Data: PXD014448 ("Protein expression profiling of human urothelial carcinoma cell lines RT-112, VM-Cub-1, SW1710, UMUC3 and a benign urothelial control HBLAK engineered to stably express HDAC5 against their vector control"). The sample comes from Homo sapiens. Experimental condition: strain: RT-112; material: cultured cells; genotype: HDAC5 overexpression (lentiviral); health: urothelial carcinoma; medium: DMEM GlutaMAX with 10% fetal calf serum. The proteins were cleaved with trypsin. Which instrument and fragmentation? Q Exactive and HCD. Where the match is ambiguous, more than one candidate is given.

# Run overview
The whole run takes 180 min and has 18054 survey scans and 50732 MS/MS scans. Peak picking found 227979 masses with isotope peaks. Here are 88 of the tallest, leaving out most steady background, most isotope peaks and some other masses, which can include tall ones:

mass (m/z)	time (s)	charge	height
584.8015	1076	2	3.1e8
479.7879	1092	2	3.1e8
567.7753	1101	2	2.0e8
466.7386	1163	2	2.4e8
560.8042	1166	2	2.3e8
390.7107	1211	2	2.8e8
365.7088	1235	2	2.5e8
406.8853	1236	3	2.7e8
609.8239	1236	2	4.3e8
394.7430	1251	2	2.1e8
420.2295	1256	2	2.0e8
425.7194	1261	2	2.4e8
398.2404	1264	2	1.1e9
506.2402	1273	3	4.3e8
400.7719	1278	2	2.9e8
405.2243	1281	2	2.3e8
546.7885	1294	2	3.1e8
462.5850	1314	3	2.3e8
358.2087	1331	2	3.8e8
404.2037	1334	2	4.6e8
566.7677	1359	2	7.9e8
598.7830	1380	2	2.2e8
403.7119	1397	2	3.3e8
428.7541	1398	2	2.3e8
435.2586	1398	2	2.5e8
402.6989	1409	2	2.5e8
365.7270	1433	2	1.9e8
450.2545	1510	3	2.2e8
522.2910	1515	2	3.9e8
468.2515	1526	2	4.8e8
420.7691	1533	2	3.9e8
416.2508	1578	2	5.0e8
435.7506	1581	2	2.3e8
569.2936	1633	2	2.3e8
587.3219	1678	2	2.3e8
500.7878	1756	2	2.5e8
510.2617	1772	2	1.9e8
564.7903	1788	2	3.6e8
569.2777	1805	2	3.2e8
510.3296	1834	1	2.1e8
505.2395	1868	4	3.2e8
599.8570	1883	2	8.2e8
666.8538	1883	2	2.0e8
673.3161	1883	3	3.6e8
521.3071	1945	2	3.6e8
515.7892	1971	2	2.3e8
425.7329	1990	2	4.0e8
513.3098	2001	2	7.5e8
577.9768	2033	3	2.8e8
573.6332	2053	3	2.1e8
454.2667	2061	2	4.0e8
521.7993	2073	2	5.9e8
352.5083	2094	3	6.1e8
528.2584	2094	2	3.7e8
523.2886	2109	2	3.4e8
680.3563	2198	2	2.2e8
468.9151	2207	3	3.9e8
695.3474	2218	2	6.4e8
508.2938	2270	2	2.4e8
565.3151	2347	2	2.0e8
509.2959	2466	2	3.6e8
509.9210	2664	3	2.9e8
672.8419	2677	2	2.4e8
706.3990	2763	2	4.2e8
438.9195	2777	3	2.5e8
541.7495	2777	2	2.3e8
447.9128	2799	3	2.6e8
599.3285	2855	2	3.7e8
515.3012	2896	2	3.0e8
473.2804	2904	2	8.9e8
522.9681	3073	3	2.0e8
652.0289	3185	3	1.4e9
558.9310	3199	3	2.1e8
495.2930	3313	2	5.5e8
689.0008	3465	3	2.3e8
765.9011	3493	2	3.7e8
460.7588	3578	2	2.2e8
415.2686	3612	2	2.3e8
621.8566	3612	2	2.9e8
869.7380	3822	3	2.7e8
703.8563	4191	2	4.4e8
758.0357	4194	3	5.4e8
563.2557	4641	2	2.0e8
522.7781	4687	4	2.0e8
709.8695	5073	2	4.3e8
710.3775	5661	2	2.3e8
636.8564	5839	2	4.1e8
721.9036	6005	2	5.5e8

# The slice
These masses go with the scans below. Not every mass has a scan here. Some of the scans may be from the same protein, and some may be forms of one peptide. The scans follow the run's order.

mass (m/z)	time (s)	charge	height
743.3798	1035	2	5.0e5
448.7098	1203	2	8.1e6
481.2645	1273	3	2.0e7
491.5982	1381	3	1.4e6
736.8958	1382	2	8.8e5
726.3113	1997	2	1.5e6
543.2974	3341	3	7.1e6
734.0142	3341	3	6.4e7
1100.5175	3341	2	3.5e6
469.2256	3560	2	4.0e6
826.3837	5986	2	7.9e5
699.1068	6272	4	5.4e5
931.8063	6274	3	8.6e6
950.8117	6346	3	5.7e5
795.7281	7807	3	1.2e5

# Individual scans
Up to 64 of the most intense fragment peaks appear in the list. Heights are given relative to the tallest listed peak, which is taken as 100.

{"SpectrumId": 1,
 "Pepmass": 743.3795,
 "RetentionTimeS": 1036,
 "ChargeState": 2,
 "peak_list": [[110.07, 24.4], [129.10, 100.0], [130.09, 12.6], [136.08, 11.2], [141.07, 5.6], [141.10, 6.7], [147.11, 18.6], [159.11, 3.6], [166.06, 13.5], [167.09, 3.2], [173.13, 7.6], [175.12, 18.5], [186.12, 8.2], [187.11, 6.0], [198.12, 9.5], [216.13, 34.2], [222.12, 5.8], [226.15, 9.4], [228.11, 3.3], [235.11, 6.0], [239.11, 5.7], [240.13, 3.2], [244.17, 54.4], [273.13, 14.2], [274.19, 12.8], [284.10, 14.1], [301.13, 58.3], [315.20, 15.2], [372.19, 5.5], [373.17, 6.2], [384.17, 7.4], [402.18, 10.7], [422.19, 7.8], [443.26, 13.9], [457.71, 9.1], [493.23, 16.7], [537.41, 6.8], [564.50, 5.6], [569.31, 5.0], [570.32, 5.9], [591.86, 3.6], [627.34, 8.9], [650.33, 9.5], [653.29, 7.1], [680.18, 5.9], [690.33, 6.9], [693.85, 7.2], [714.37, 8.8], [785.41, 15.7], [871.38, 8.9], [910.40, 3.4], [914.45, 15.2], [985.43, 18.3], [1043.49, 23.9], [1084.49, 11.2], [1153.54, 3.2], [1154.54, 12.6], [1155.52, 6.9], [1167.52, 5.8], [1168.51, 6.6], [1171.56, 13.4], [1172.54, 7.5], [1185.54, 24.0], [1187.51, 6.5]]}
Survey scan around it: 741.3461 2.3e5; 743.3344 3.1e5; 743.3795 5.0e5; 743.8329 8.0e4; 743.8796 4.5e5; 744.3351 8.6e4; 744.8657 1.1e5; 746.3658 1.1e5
Best candidate: VSKQEEASGGPTAPK - 99%
From: Vasodilator-stimulated phosphoprotein (VASP, P50552)
Peak assignments: 129.10 (y1-H2O) | 130.09 (y1-NH3) | 147.11 (y1) | 159.11 (a2) | 187.11 (b2) | 226.15 (y2-H2O) | 244.17 (y2) | 315.20 (b3) | 443.26 (b4) | 570.32 (y6) | 627.34 (y7) | 650.33 (y13²⁺) | 693.85 (y14²⁺) | 714.37 (y8) | 785.41 (y9) | 914.45 (y10) | 1043.49 (y11) | 1153.54 (b12-H2O) | 1154.54 (b12-NH3) | 1171.56 (b12)

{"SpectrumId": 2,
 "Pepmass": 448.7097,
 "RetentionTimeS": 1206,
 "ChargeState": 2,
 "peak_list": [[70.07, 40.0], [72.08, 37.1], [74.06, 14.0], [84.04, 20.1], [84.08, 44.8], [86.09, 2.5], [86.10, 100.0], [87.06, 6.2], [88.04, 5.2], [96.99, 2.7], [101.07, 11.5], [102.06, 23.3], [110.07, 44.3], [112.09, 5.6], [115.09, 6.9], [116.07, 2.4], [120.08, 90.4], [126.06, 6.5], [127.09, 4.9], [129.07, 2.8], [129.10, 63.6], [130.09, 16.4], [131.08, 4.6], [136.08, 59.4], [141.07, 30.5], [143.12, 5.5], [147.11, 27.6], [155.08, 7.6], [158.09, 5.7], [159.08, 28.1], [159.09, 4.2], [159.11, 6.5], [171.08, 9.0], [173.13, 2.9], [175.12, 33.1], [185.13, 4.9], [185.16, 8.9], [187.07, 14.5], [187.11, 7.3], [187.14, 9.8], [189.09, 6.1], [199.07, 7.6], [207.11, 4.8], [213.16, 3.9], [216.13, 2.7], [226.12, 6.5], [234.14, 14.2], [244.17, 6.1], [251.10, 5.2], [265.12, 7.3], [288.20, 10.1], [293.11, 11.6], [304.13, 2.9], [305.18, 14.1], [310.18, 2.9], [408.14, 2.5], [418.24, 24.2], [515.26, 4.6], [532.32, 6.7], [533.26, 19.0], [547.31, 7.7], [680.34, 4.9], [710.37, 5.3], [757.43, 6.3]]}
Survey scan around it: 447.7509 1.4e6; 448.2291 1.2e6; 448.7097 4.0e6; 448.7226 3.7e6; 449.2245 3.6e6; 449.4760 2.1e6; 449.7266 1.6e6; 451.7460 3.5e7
Best candidate: ESFDGSVR - 99%
From: Nucleolin (NCL, P19338)
Peak assignments: 72.08 (V immonium) | 84.04 (E-H2O immonium) | 88.04 (D immonium) | 102.06 (a1) | 112.09 (R-NH3 immonium) | 120.08 (F immonium) | 158.09 (y1-NH3) | 175.12 (y1) | 189.09 (a2) | 199.07 (b2-H2O) | 418.24 (y4) | 515.26 (y5-H2O) | 533.26 (y5) | 680.34 (y6)

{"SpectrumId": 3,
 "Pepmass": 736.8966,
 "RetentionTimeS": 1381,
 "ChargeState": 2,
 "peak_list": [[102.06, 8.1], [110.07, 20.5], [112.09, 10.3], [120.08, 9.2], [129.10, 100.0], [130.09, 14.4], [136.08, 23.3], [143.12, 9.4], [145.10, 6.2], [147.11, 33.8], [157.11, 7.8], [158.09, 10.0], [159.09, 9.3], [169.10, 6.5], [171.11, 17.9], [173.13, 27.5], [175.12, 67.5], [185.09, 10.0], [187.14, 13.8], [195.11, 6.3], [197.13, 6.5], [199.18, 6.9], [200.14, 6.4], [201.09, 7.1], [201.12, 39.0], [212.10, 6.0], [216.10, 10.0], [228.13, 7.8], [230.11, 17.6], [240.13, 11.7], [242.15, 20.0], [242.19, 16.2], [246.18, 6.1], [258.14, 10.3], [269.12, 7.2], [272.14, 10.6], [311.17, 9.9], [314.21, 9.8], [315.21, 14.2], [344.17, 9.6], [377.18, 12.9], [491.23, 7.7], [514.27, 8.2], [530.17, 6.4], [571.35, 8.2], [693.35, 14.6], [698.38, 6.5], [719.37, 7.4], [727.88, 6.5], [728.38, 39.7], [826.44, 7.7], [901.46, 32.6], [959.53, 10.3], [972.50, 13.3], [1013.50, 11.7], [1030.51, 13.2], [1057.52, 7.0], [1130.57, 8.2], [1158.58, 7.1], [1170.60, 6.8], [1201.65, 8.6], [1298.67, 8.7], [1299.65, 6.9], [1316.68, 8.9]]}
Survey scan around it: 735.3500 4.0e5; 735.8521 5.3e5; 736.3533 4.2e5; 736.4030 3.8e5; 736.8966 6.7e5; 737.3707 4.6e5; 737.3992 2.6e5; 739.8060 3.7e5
Best candidate: RDLEALQSSGLQR - 99%
From: Prominin-2 (PROM2, Q8N271)
Peak assignments: 102.06 (E immonium) | 112.09 (R-NH3 immonium) | 157.11 (y1-H2O) | 158.09 (y1-NH3) | 175.12 (y1) | 240.13 (internal-SGL-H2O) | 258.14 (internal-SGL) | 272.14 (b2) | 514.27 (b4) | 698.38 (b6) | 727.88 (prec-H2O²⁺) | 728.38 (prec-NH3²⁺) | 826.44 (b7) | 959.53 (y9) | 1057.52 (b10) | 1170.60 (b11) | 1201.65 (y11) | 1298.67 (b12) | 1299.65 (y12-NH3) | 1316.68 (y12)

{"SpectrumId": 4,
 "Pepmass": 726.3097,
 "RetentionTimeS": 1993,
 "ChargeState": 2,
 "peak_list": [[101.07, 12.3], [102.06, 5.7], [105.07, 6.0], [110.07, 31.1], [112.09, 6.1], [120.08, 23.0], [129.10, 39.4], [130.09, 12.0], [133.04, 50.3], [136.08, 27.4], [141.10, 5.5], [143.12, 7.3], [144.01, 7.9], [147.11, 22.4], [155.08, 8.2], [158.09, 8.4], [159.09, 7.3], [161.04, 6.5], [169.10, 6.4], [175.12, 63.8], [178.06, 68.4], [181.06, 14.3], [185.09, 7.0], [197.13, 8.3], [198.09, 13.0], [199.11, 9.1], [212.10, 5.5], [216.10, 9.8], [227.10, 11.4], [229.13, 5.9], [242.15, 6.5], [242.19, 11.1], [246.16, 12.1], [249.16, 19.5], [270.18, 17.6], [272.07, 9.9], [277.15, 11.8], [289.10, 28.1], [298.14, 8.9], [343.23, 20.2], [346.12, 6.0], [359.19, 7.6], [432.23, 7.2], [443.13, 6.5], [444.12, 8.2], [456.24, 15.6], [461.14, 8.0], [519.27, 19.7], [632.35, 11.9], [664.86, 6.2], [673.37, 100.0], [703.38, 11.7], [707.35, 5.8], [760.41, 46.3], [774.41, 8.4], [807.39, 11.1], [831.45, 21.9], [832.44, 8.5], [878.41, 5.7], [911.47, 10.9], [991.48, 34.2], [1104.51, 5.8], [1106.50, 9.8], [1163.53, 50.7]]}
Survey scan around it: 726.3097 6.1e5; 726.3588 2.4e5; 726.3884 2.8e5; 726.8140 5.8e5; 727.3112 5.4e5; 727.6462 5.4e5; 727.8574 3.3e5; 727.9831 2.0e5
Best candidate: C(+57.02)QGDC(+57.02)AGALSWAR - 99%
From: Prominin-2 (PROM2, Q8N271)
Peak assignments: 101.07 (Q immonium) | 112.09 (R-NH3 immonium) | 133.04 (a1) | 158.09 (y1-NH3) | 159.09 (W immonium) | 175.12 (y1) | 229.13 (y2-NH3) | 242.15 (internal-GAL) | 246.16 (y2) | 272.07 (b2-NH3) | 289.10 (b2) | 346.12 (b3) | 432.23 (y3) | 443.13 (b4-H2O) | 444.12 (b4-NH3) | 461.14 (b4) | 519.27 (y4) | 632.35 (y5) | 703.38 (y6) | 760.41 (y7) | 831.45 (y8) | 991.48 (y9) | 1106.50 (y10) | 1163.53 (y11)

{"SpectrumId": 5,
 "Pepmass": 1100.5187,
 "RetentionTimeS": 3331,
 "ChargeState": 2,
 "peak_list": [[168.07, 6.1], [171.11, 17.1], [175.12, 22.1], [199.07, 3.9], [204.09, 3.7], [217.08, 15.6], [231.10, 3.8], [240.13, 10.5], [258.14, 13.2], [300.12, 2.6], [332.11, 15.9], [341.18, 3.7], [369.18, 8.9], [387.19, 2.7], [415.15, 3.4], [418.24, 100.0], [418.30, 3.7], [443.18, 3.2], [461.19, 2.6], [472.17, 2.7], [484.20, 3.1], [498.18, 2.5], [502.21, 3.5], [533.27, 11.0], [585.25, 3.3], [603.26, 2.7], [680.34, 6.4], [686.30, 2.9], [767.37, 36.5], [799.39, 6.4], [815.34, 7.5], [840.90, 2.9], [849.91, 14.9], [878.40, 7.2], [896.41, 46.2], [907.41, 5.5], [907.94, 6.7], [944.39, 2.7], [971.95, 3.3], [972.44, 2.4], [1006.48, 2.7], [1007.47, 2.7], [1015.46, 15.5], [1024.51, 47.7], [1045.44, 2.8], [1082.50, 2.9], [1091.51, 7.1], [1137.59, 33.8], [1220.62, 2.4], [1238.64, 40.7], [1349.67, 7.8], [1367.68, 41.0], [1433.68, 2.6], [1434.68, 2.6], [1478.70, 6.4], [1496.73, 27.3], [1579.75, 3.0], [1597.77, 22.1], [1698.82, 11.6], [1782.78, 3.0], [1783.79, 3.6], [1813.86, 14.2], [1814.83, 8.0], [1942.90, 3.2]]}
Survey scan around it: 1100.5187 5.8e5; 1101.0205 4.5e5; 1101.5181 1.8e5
Compared with scan 2, the neutral mass is about 1303.62 Da heavier. Recurring here: that scan's y1, y4, y5 and y6.
Best candidate: GLSEDTTEETLKESFDGSVR - 99%
From: Nucleolin (NCL, P19338)
Peak assignments: 171.11 (b2) | 175.12 (y1) | 199.07 (internal-SE-H2O) | 217.08 (internal-SE) | 231.10 (internal-TE) | 240.13 (b3-H2O) | 258.14 (b3) | 332.11 (internal-SED) | 369.18 (b4-H2O) | 387.19 (b4) | 418.24 (y4) | 461.19 (internal-TTEE) | 484.20 (b5-H2O) | 502.21 (b5) | 533.27 (y5) | 585.25 (b6-H2O) | 603.26 (b6) | 680.34 (y6) | 686.30 (b7-H2O) | 767.37 (y7) | 799.39 (y14²⁺) | 815.34 (b8-H2O) | 849.91 (y15²⁺) | 878.40 (y8-H2O) | 896.41 (y8) | 944.39 (b9-H2O) | 971.95 (y17²⁺) | 1015.46 (y18²⁺) | 1024.51 (y9) | 1045.44 (b10-H2O) | 1091.51 (prec-H2O²⁺) | 1137.59 (y10) | 1220.62 (y11-H2O) | 1238.64 (y11) | 1349.67 (y12-H2O) | 1367.68 (y12) | 1433.68 (b13) | 1434.68 (b13 13C) | 1478.70 (y13-H2O) | 1496.73 (y13) | 1579.75 (y14-H2O) | 1597.77 (y14) | 1698.82 (y15) | 1782.78 (b16) | 1783.79 (b16 13C) | 1813.86 (y16) | 1942.90 (y17)

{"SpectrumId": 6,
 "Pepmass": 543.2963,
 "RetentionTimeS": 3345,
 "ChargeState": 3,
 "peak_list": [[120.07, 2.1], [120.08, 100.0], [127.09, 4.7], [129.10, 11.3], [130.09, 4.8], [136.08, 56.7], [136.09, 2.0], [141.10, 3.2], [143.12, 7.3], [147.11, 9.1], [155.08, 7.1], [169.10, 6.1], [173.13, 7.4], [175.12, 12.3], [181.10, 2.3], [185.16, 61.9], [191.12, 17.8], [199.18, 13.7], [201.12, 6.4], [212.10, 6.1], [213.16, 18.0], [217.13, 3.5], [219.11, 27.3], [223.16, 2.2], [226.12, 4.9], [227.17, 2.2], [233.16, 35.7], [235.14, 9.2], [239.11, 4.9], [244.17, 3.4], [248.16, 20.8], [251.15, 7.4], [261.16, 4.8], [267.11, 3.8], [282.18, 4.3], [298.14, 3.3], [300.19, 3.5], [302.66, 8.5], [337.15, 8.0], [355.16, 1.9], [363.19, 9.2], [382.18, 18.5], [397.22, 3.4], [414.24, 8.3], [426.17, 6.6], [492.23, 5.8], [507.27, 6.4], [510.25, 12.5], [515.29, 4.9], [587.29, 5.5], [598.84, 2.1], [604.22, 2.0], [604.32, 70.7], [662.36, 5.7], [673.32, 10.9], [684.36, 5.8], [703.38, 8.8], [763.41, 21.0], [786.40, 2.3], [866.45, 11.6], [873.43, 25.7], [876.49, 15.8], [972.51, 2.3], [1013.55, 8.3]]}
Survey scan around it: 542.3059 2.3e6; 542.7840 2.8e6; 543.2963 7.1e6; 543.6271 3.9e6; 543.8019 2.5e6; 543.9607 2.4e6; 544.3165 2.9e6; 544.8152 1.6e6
Best candidate: FLGPAEHLTFTPAAR - 90%
From: Prominin-2 (PROM2, Q8N271)
Peak assignments: 120.08 (F immonium) | 175.12 (y1) | 226.12 (internal-GPA) | 233.16 (a2) | 261.16 (b2) | 298.14 (internal-PAE) | 355.16 (internal-GPAE) | 397.22 (b4-H2O) | 414.24 (y4) | 515.29 (y5) | 662.36 (y6) | 684.36 (y13²⁺) | 763.41 (y7) | 876.49 (y8) | 1013.55 (y9)

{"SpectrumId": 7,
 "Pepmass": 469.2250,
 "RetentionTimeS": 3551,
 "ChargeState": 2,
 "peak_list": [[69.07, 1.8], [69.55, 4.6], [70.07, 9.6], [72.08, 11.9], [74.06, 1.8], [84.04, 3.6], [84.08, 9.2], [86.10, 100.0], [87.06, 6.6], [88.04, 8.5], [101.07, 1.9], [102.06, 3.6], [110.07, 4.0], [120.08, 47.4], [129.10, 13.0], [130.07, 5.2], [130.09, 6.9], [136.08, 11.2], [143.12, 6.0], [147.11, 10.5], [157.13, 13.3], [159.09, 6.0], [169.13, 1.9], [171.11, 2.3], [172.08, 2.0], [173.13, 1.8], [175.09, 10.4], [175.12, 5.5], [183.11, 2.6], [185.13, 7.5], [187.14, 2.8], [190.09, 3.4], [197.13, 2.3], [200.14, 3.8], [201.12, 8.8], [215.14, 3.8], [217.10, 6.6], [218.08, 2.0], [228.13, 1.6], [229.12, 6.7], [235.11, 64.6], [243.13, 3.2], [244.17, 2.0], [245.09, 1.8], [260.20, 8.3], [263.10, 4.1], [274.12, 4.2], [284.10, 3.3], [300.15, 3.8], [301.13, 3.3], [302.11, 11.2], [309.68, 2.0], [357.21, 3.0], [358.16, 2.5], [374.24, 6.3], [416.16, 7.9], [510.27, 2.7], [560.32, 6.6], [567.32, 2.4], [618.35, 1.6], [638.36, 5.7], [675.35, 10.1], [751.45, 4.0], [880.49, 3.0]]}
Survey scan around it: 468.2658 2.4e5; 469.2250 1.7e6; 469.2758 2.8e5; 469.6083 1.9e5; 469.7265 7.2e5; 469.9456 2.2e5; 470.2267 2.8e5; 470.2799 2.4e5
Best candidate: DFDWNLK - 99%
From: YTH domain-containing family protein 2 (YTHDF2, Q9Y5A9) (or a close relative)
Peak assignments: 84.08 (K-NH3 immonium) | 86.10 (L/I immonium) | 87.06 (N immonium) | 88.04 (a1) | 120.08 (F immonium) | 129.10 (y1-H2O) | 130.09 (y1-NH3) | 147.11 (y1) | 159.09 (W immonium) | 200.14 (internal-NL-CO) | 228.13 (internal-NL) | 235.11 (a2) | 245.09 (b2-H2O) | 260.20 (y2) | 263.10 (b2) | 274.12 (internal-DW-CO) | 301.13 (internal-WN) | 302.11 (internal-DW) | 357.21 (y3-NH3) | 374.24 (y3) | 416.16 (internal-DWN) | 560.32 (y4) | 675.35 (y5)

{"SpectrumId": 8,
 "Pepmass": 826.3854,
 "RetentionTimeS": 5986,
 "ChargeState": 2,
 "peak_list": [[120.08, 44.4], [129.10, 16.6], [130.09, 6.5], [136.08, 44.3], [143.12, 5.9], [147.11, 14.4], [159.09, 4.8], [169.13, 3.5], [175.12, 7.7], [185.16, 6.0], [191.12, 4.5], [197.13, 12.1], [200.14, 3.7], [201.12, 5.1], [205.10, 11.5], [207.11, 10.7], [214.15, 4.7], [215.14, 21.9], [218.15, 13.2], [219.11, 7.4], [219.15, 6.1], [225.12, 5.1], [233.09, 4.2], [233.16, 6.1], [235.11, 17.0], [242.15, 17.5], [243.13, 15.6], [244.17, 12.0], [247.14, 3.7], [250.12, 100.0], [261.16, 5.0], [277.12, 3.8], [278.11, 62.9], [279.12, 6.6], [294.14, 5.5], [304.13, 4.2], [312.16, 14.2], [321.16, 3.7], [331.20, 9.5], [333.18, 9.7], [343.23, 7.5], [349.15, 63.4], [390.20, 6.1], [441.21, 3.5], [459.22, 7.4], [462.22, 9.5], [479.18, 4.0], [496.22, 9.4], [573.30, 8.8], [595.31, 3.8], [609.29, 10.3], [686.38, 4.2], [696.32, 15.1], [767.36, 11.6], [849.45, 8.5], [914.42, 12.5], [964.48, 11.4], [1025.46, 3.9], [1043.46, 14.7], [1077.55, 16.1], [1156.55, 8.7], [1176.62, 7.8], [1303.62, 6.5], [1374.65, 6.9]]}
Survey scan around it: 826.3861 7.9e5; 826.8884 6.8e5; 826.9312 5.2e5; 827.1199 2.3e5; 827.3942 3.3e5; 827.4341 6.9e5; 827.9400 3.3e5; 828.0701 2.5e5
Best candidate: (+57.02)-GYAFIEFASFEDAK - 70%; another sequence or form - 30%
From: Nucleolin (NCL, P19338), if the peptide is right
Peak assignments: 120.08 (F immonium) | 129.10 (y1-H2O) | 130.09 (y1-NH3) | 136.08 (Y immonium) | 147.11 (y1) | 191.12 (internal-AF-CO) | 200.14 (y2-H2O) | 201.12 (y2-NH3) | 207.11 (internal-YA-CO) | 215.14 (internal-IE-CO) | 218.15 (y2) | 219.11 (internal-AF) | 225.12 (internal-IE-H2O) | 233.16 (internal-FI-CO) | 235.11 (internal-YA) | 243.13 (internal-IE) | 250.12 (a2) | 261.16 (internal-FI) | 277.12 (internal-EF) | 278.11 (b2) | 321.16 (a3) | 333.18 (y3) | 349.15 (b3) | 390.20 (internal-FIE) | 462.22 (y4) | 496.22 (b4) | 609.29 (y5) | 696.32 (y6) | 767.36 (y7) | 914.42 (y8) | 1156.55 (y10) | 1303.62 (y11) | 1374.65 (y12)

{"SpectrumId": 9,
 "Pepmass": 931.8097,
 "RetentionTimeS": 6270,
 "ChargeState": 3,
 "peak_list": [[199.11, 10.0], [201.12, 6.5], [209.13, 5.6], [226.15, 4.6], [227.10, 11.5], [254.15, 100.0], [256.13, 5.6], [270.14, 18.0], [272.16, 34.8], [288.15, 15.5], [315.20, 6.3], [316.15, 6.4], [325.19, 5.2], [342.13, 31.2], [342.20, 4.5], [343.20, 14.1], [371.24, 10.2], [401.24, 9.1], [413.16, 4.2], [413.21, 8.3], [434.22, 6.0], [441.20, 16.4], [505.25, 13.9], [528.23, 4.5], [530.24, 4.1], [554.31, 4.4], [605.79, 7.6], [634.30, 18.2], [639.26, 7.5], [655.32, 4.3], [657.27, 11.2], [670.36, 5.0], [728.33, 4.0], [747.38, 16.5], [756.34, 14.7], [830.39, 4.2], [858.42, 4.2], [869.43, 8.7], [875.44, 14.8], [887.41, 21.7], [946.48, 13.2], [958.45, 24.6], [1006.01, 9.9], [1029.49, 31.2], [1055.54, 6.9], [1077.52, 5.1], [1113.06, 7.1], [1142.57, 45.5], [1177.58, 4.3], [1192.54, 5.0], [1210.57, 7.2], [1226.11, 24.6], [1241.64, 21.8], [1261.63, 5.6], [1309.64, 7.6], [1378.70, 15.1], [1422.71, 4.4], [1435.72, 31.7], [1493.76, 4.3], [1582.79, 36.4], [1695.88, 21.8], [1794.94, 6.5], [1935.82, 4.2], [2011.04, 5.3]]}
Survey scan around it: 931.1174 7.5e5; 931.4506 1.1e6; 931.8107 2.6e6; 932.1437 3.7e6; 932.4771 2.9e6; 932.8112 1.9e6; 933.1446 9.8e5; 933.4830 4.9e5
Best candidate: ATVAPEDVSEVIFGHVLAAGC(+57.02)GQNPVR - 99%
From: Acetyl-CoA acetyltransferase, cytosolic (ACAT2, Q9BWD1)
Peak assignments: 199.11 (internal-PE-CO) | 201.12 (internal-TV) | 227.10 (internal-PE) | 254.15 (b3-H2O) | 272.16 (b3) | 315.20 (a4) | 316.15 (internal-VSE) | 325.19 (b4-H2O) | 342.13 (internal-PED) | 342.20 (internal-EVI) | 343.20 (b4) | 371.24 (y3) | 441.20 (internal-PEDV) | 528.23 (internal-PEDVS) | 657.27 (internal-PEDVSE) | 670.36 (y6) | 830.39 (y7) | 887.41 (y8) | 958.45 (y9) | 1006.01 (y19²⁺) | 1029.49 (y10) | 1055.54 (y20²⁺) | 1113.06 (y21²⁺) | 1142.57 (y11) | 1177.58 (y22²⁺) | 1226.11 (y23²⁺) | 1241.64 (y12) | 1261.63 (y24²⁺) | 1378.70 (y13) | 1435.72 (y14) | 1582.79 (y15) | 1695.88 (y16) | 1794.94 (y17)

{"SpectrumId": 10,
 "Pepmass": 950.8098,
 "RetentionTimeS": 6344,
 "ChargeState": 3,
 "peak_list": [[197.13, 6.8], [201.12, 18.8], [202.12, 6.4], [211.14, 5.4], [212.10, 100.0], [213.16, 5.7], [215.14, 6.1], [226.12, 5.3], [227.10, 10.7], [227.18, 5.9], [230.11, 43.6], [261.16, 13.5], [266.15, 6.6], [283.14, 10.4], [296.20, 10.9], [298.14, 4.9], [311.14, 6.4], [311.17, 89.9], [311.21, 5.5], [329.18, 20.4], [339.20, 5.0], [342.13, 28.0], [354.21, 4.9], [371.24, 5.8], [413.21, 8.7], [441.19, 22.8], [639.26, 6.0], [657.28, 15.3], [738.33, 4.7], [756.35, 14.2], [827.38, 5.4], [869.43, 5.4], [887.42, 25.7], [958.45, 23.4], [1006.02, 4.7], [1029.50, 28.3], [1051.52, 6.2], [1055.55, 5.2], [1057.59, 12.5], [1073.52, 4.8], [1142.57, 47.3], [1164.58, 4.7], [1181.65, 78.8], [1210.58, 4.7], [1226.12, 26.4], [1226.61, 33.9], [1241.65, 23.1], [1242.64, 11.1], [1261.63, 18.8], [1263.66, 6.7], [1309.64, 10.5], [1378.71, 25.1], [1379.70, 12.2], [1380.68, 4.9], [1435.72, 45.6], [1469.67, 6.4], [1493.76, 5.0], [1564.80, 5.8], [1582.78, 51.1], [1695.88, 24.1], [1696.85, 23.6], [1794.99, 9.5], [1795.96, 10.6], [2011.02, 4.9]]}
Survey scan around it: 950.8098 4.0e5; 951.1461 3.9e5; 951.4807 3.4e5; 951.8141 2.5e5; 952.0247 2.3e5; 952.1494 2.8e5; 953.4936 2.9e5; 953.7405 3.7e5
Against scan 9, the neutral mass is about 57.00 Da heavier. Shared peaks include that scan's y13, y14, y15, y16, y19²⁺, y20²⁺, y23²⁺ and y24²⁺.
Best candidate: (+57.02)-ATVAPEDVSEVIFGHVLAAGC(+57.02)GQNPVR - 70%; another sequence or form - 30%
From: Acetyl-CoA acetyltransferase, cytosolic (ACAT2, Q9BWD1), if the peptide is right
Peak assignments: 197.13 (internal-PV) | 201.12 (internal-TV) | 202.12 (a2) | 212.10 (b2-H2O) | 213.16 (internal-VI) | 227.10 (internal-PE) | 230.11 (b2) | 261.16 (internal-IF) | 298.14 (internal-APE) | 311.17 (b3-H2O) | 329.18 (b3) | 342.13 (internal-PED) | 354.21 (y3-NH3) | 371.24 (y3) | 657.28 (internal-PEDVSE) | 887.42 (y8) | 958.45 (y9) | 1006.02 (y19²⁺) | 1029.50 (y10) | 1055.55 (y20²⁺) | 1142.57 (y11) | 1226.12 (y23²⁺) | 1241.65 (y12) | 1261.63 (y24²⁺) | 1378.71 (y13) | 1435.72 (y14) | 1582.78 (y15) | 1695.88 (y16) | 2011.02 (y19)

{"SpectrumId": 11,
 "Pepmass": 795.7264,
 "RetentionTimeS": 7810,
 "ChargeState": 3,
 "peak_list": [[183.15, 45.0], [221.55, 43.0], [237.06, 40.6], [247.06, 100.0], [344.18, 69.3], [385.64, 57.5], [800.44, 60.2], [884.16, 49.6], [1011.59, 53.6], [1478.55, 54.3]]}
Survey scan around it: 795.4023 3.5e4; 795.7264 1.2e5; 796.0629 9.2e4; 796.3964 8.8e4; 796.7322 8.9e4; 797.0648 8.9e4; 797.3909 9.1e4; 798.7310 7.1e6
Best candidate: NC(+57.02)HNRVVFSTGPQSTKTHWK with an M+1 precursor - 25%; another sequence or form - 75%
From: Protein arginine N-methyltransferase 3 (PRMT3, O60678), if the peptide is right
Peak assignments: 800.44 (y6)

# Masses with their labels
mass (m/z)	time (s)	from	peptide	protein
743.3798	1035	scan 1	VSKQEEASGGPTAPK	VASP
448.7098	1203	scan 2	ESFDGSVR	NCL
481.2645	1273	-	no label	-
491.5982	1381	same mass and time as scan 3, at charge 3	RDLEALQSSGLQR	PROM2
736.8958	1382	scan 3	RDLEALQSSGLQR	PROM2
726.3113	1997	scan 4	C(+57.02)QGDC(+57.02)AGALSWAR	PROM2
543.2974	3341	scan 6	FLGPAEHLTFTPAAR	PROM2
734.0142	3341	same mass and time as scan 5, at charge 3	GLSEDTTEETLKESFDGSVR	NCL
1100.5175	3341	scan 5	GLSEDTTEETLKESFDGSVR	NCL
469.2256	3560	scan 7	DFDWNLK	YTHDF2 (or a close relative)
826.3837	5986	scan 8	(+57.02)-GYAFIEFASFEDAK (uncertain)	NCL, if the peptide is right
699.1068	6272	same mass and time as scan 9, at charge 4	ATVAPEDVSEVIFGHVLAAGC(+57.02)GQNPVR	ACAT2
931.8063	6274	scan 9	ATVAPEDVSEVIFGHVLAAGC(+57.02)GQNPVR	ACAT2
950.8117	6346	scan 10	(+57.02)-ATVAPEDVSEVIFGHVLAAGC(+57.02)GQNPVR (uncertain)	ACAT2, if the peptide is right
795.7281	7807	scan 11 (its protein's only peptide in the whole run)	NC(+57.02)HNRVVFSTGPQSTKTHWK with an M+1 precursor (only a guess)	PRMT3, if the peptide is right (rests on one peptide)

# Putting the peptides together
- Scans 2 and 5: 2 peptides of Nucleolin (NCL, P19338). These scans cover residues 578-597 of its 710 residues. Scan 8 may belong here too.
- Scans 3, 4 and 6: 3 peptides of Prominin-2 (PROM2, Q8N271). These scans cover residues 32-46, 303-315 and 604-616 of its 834 residues.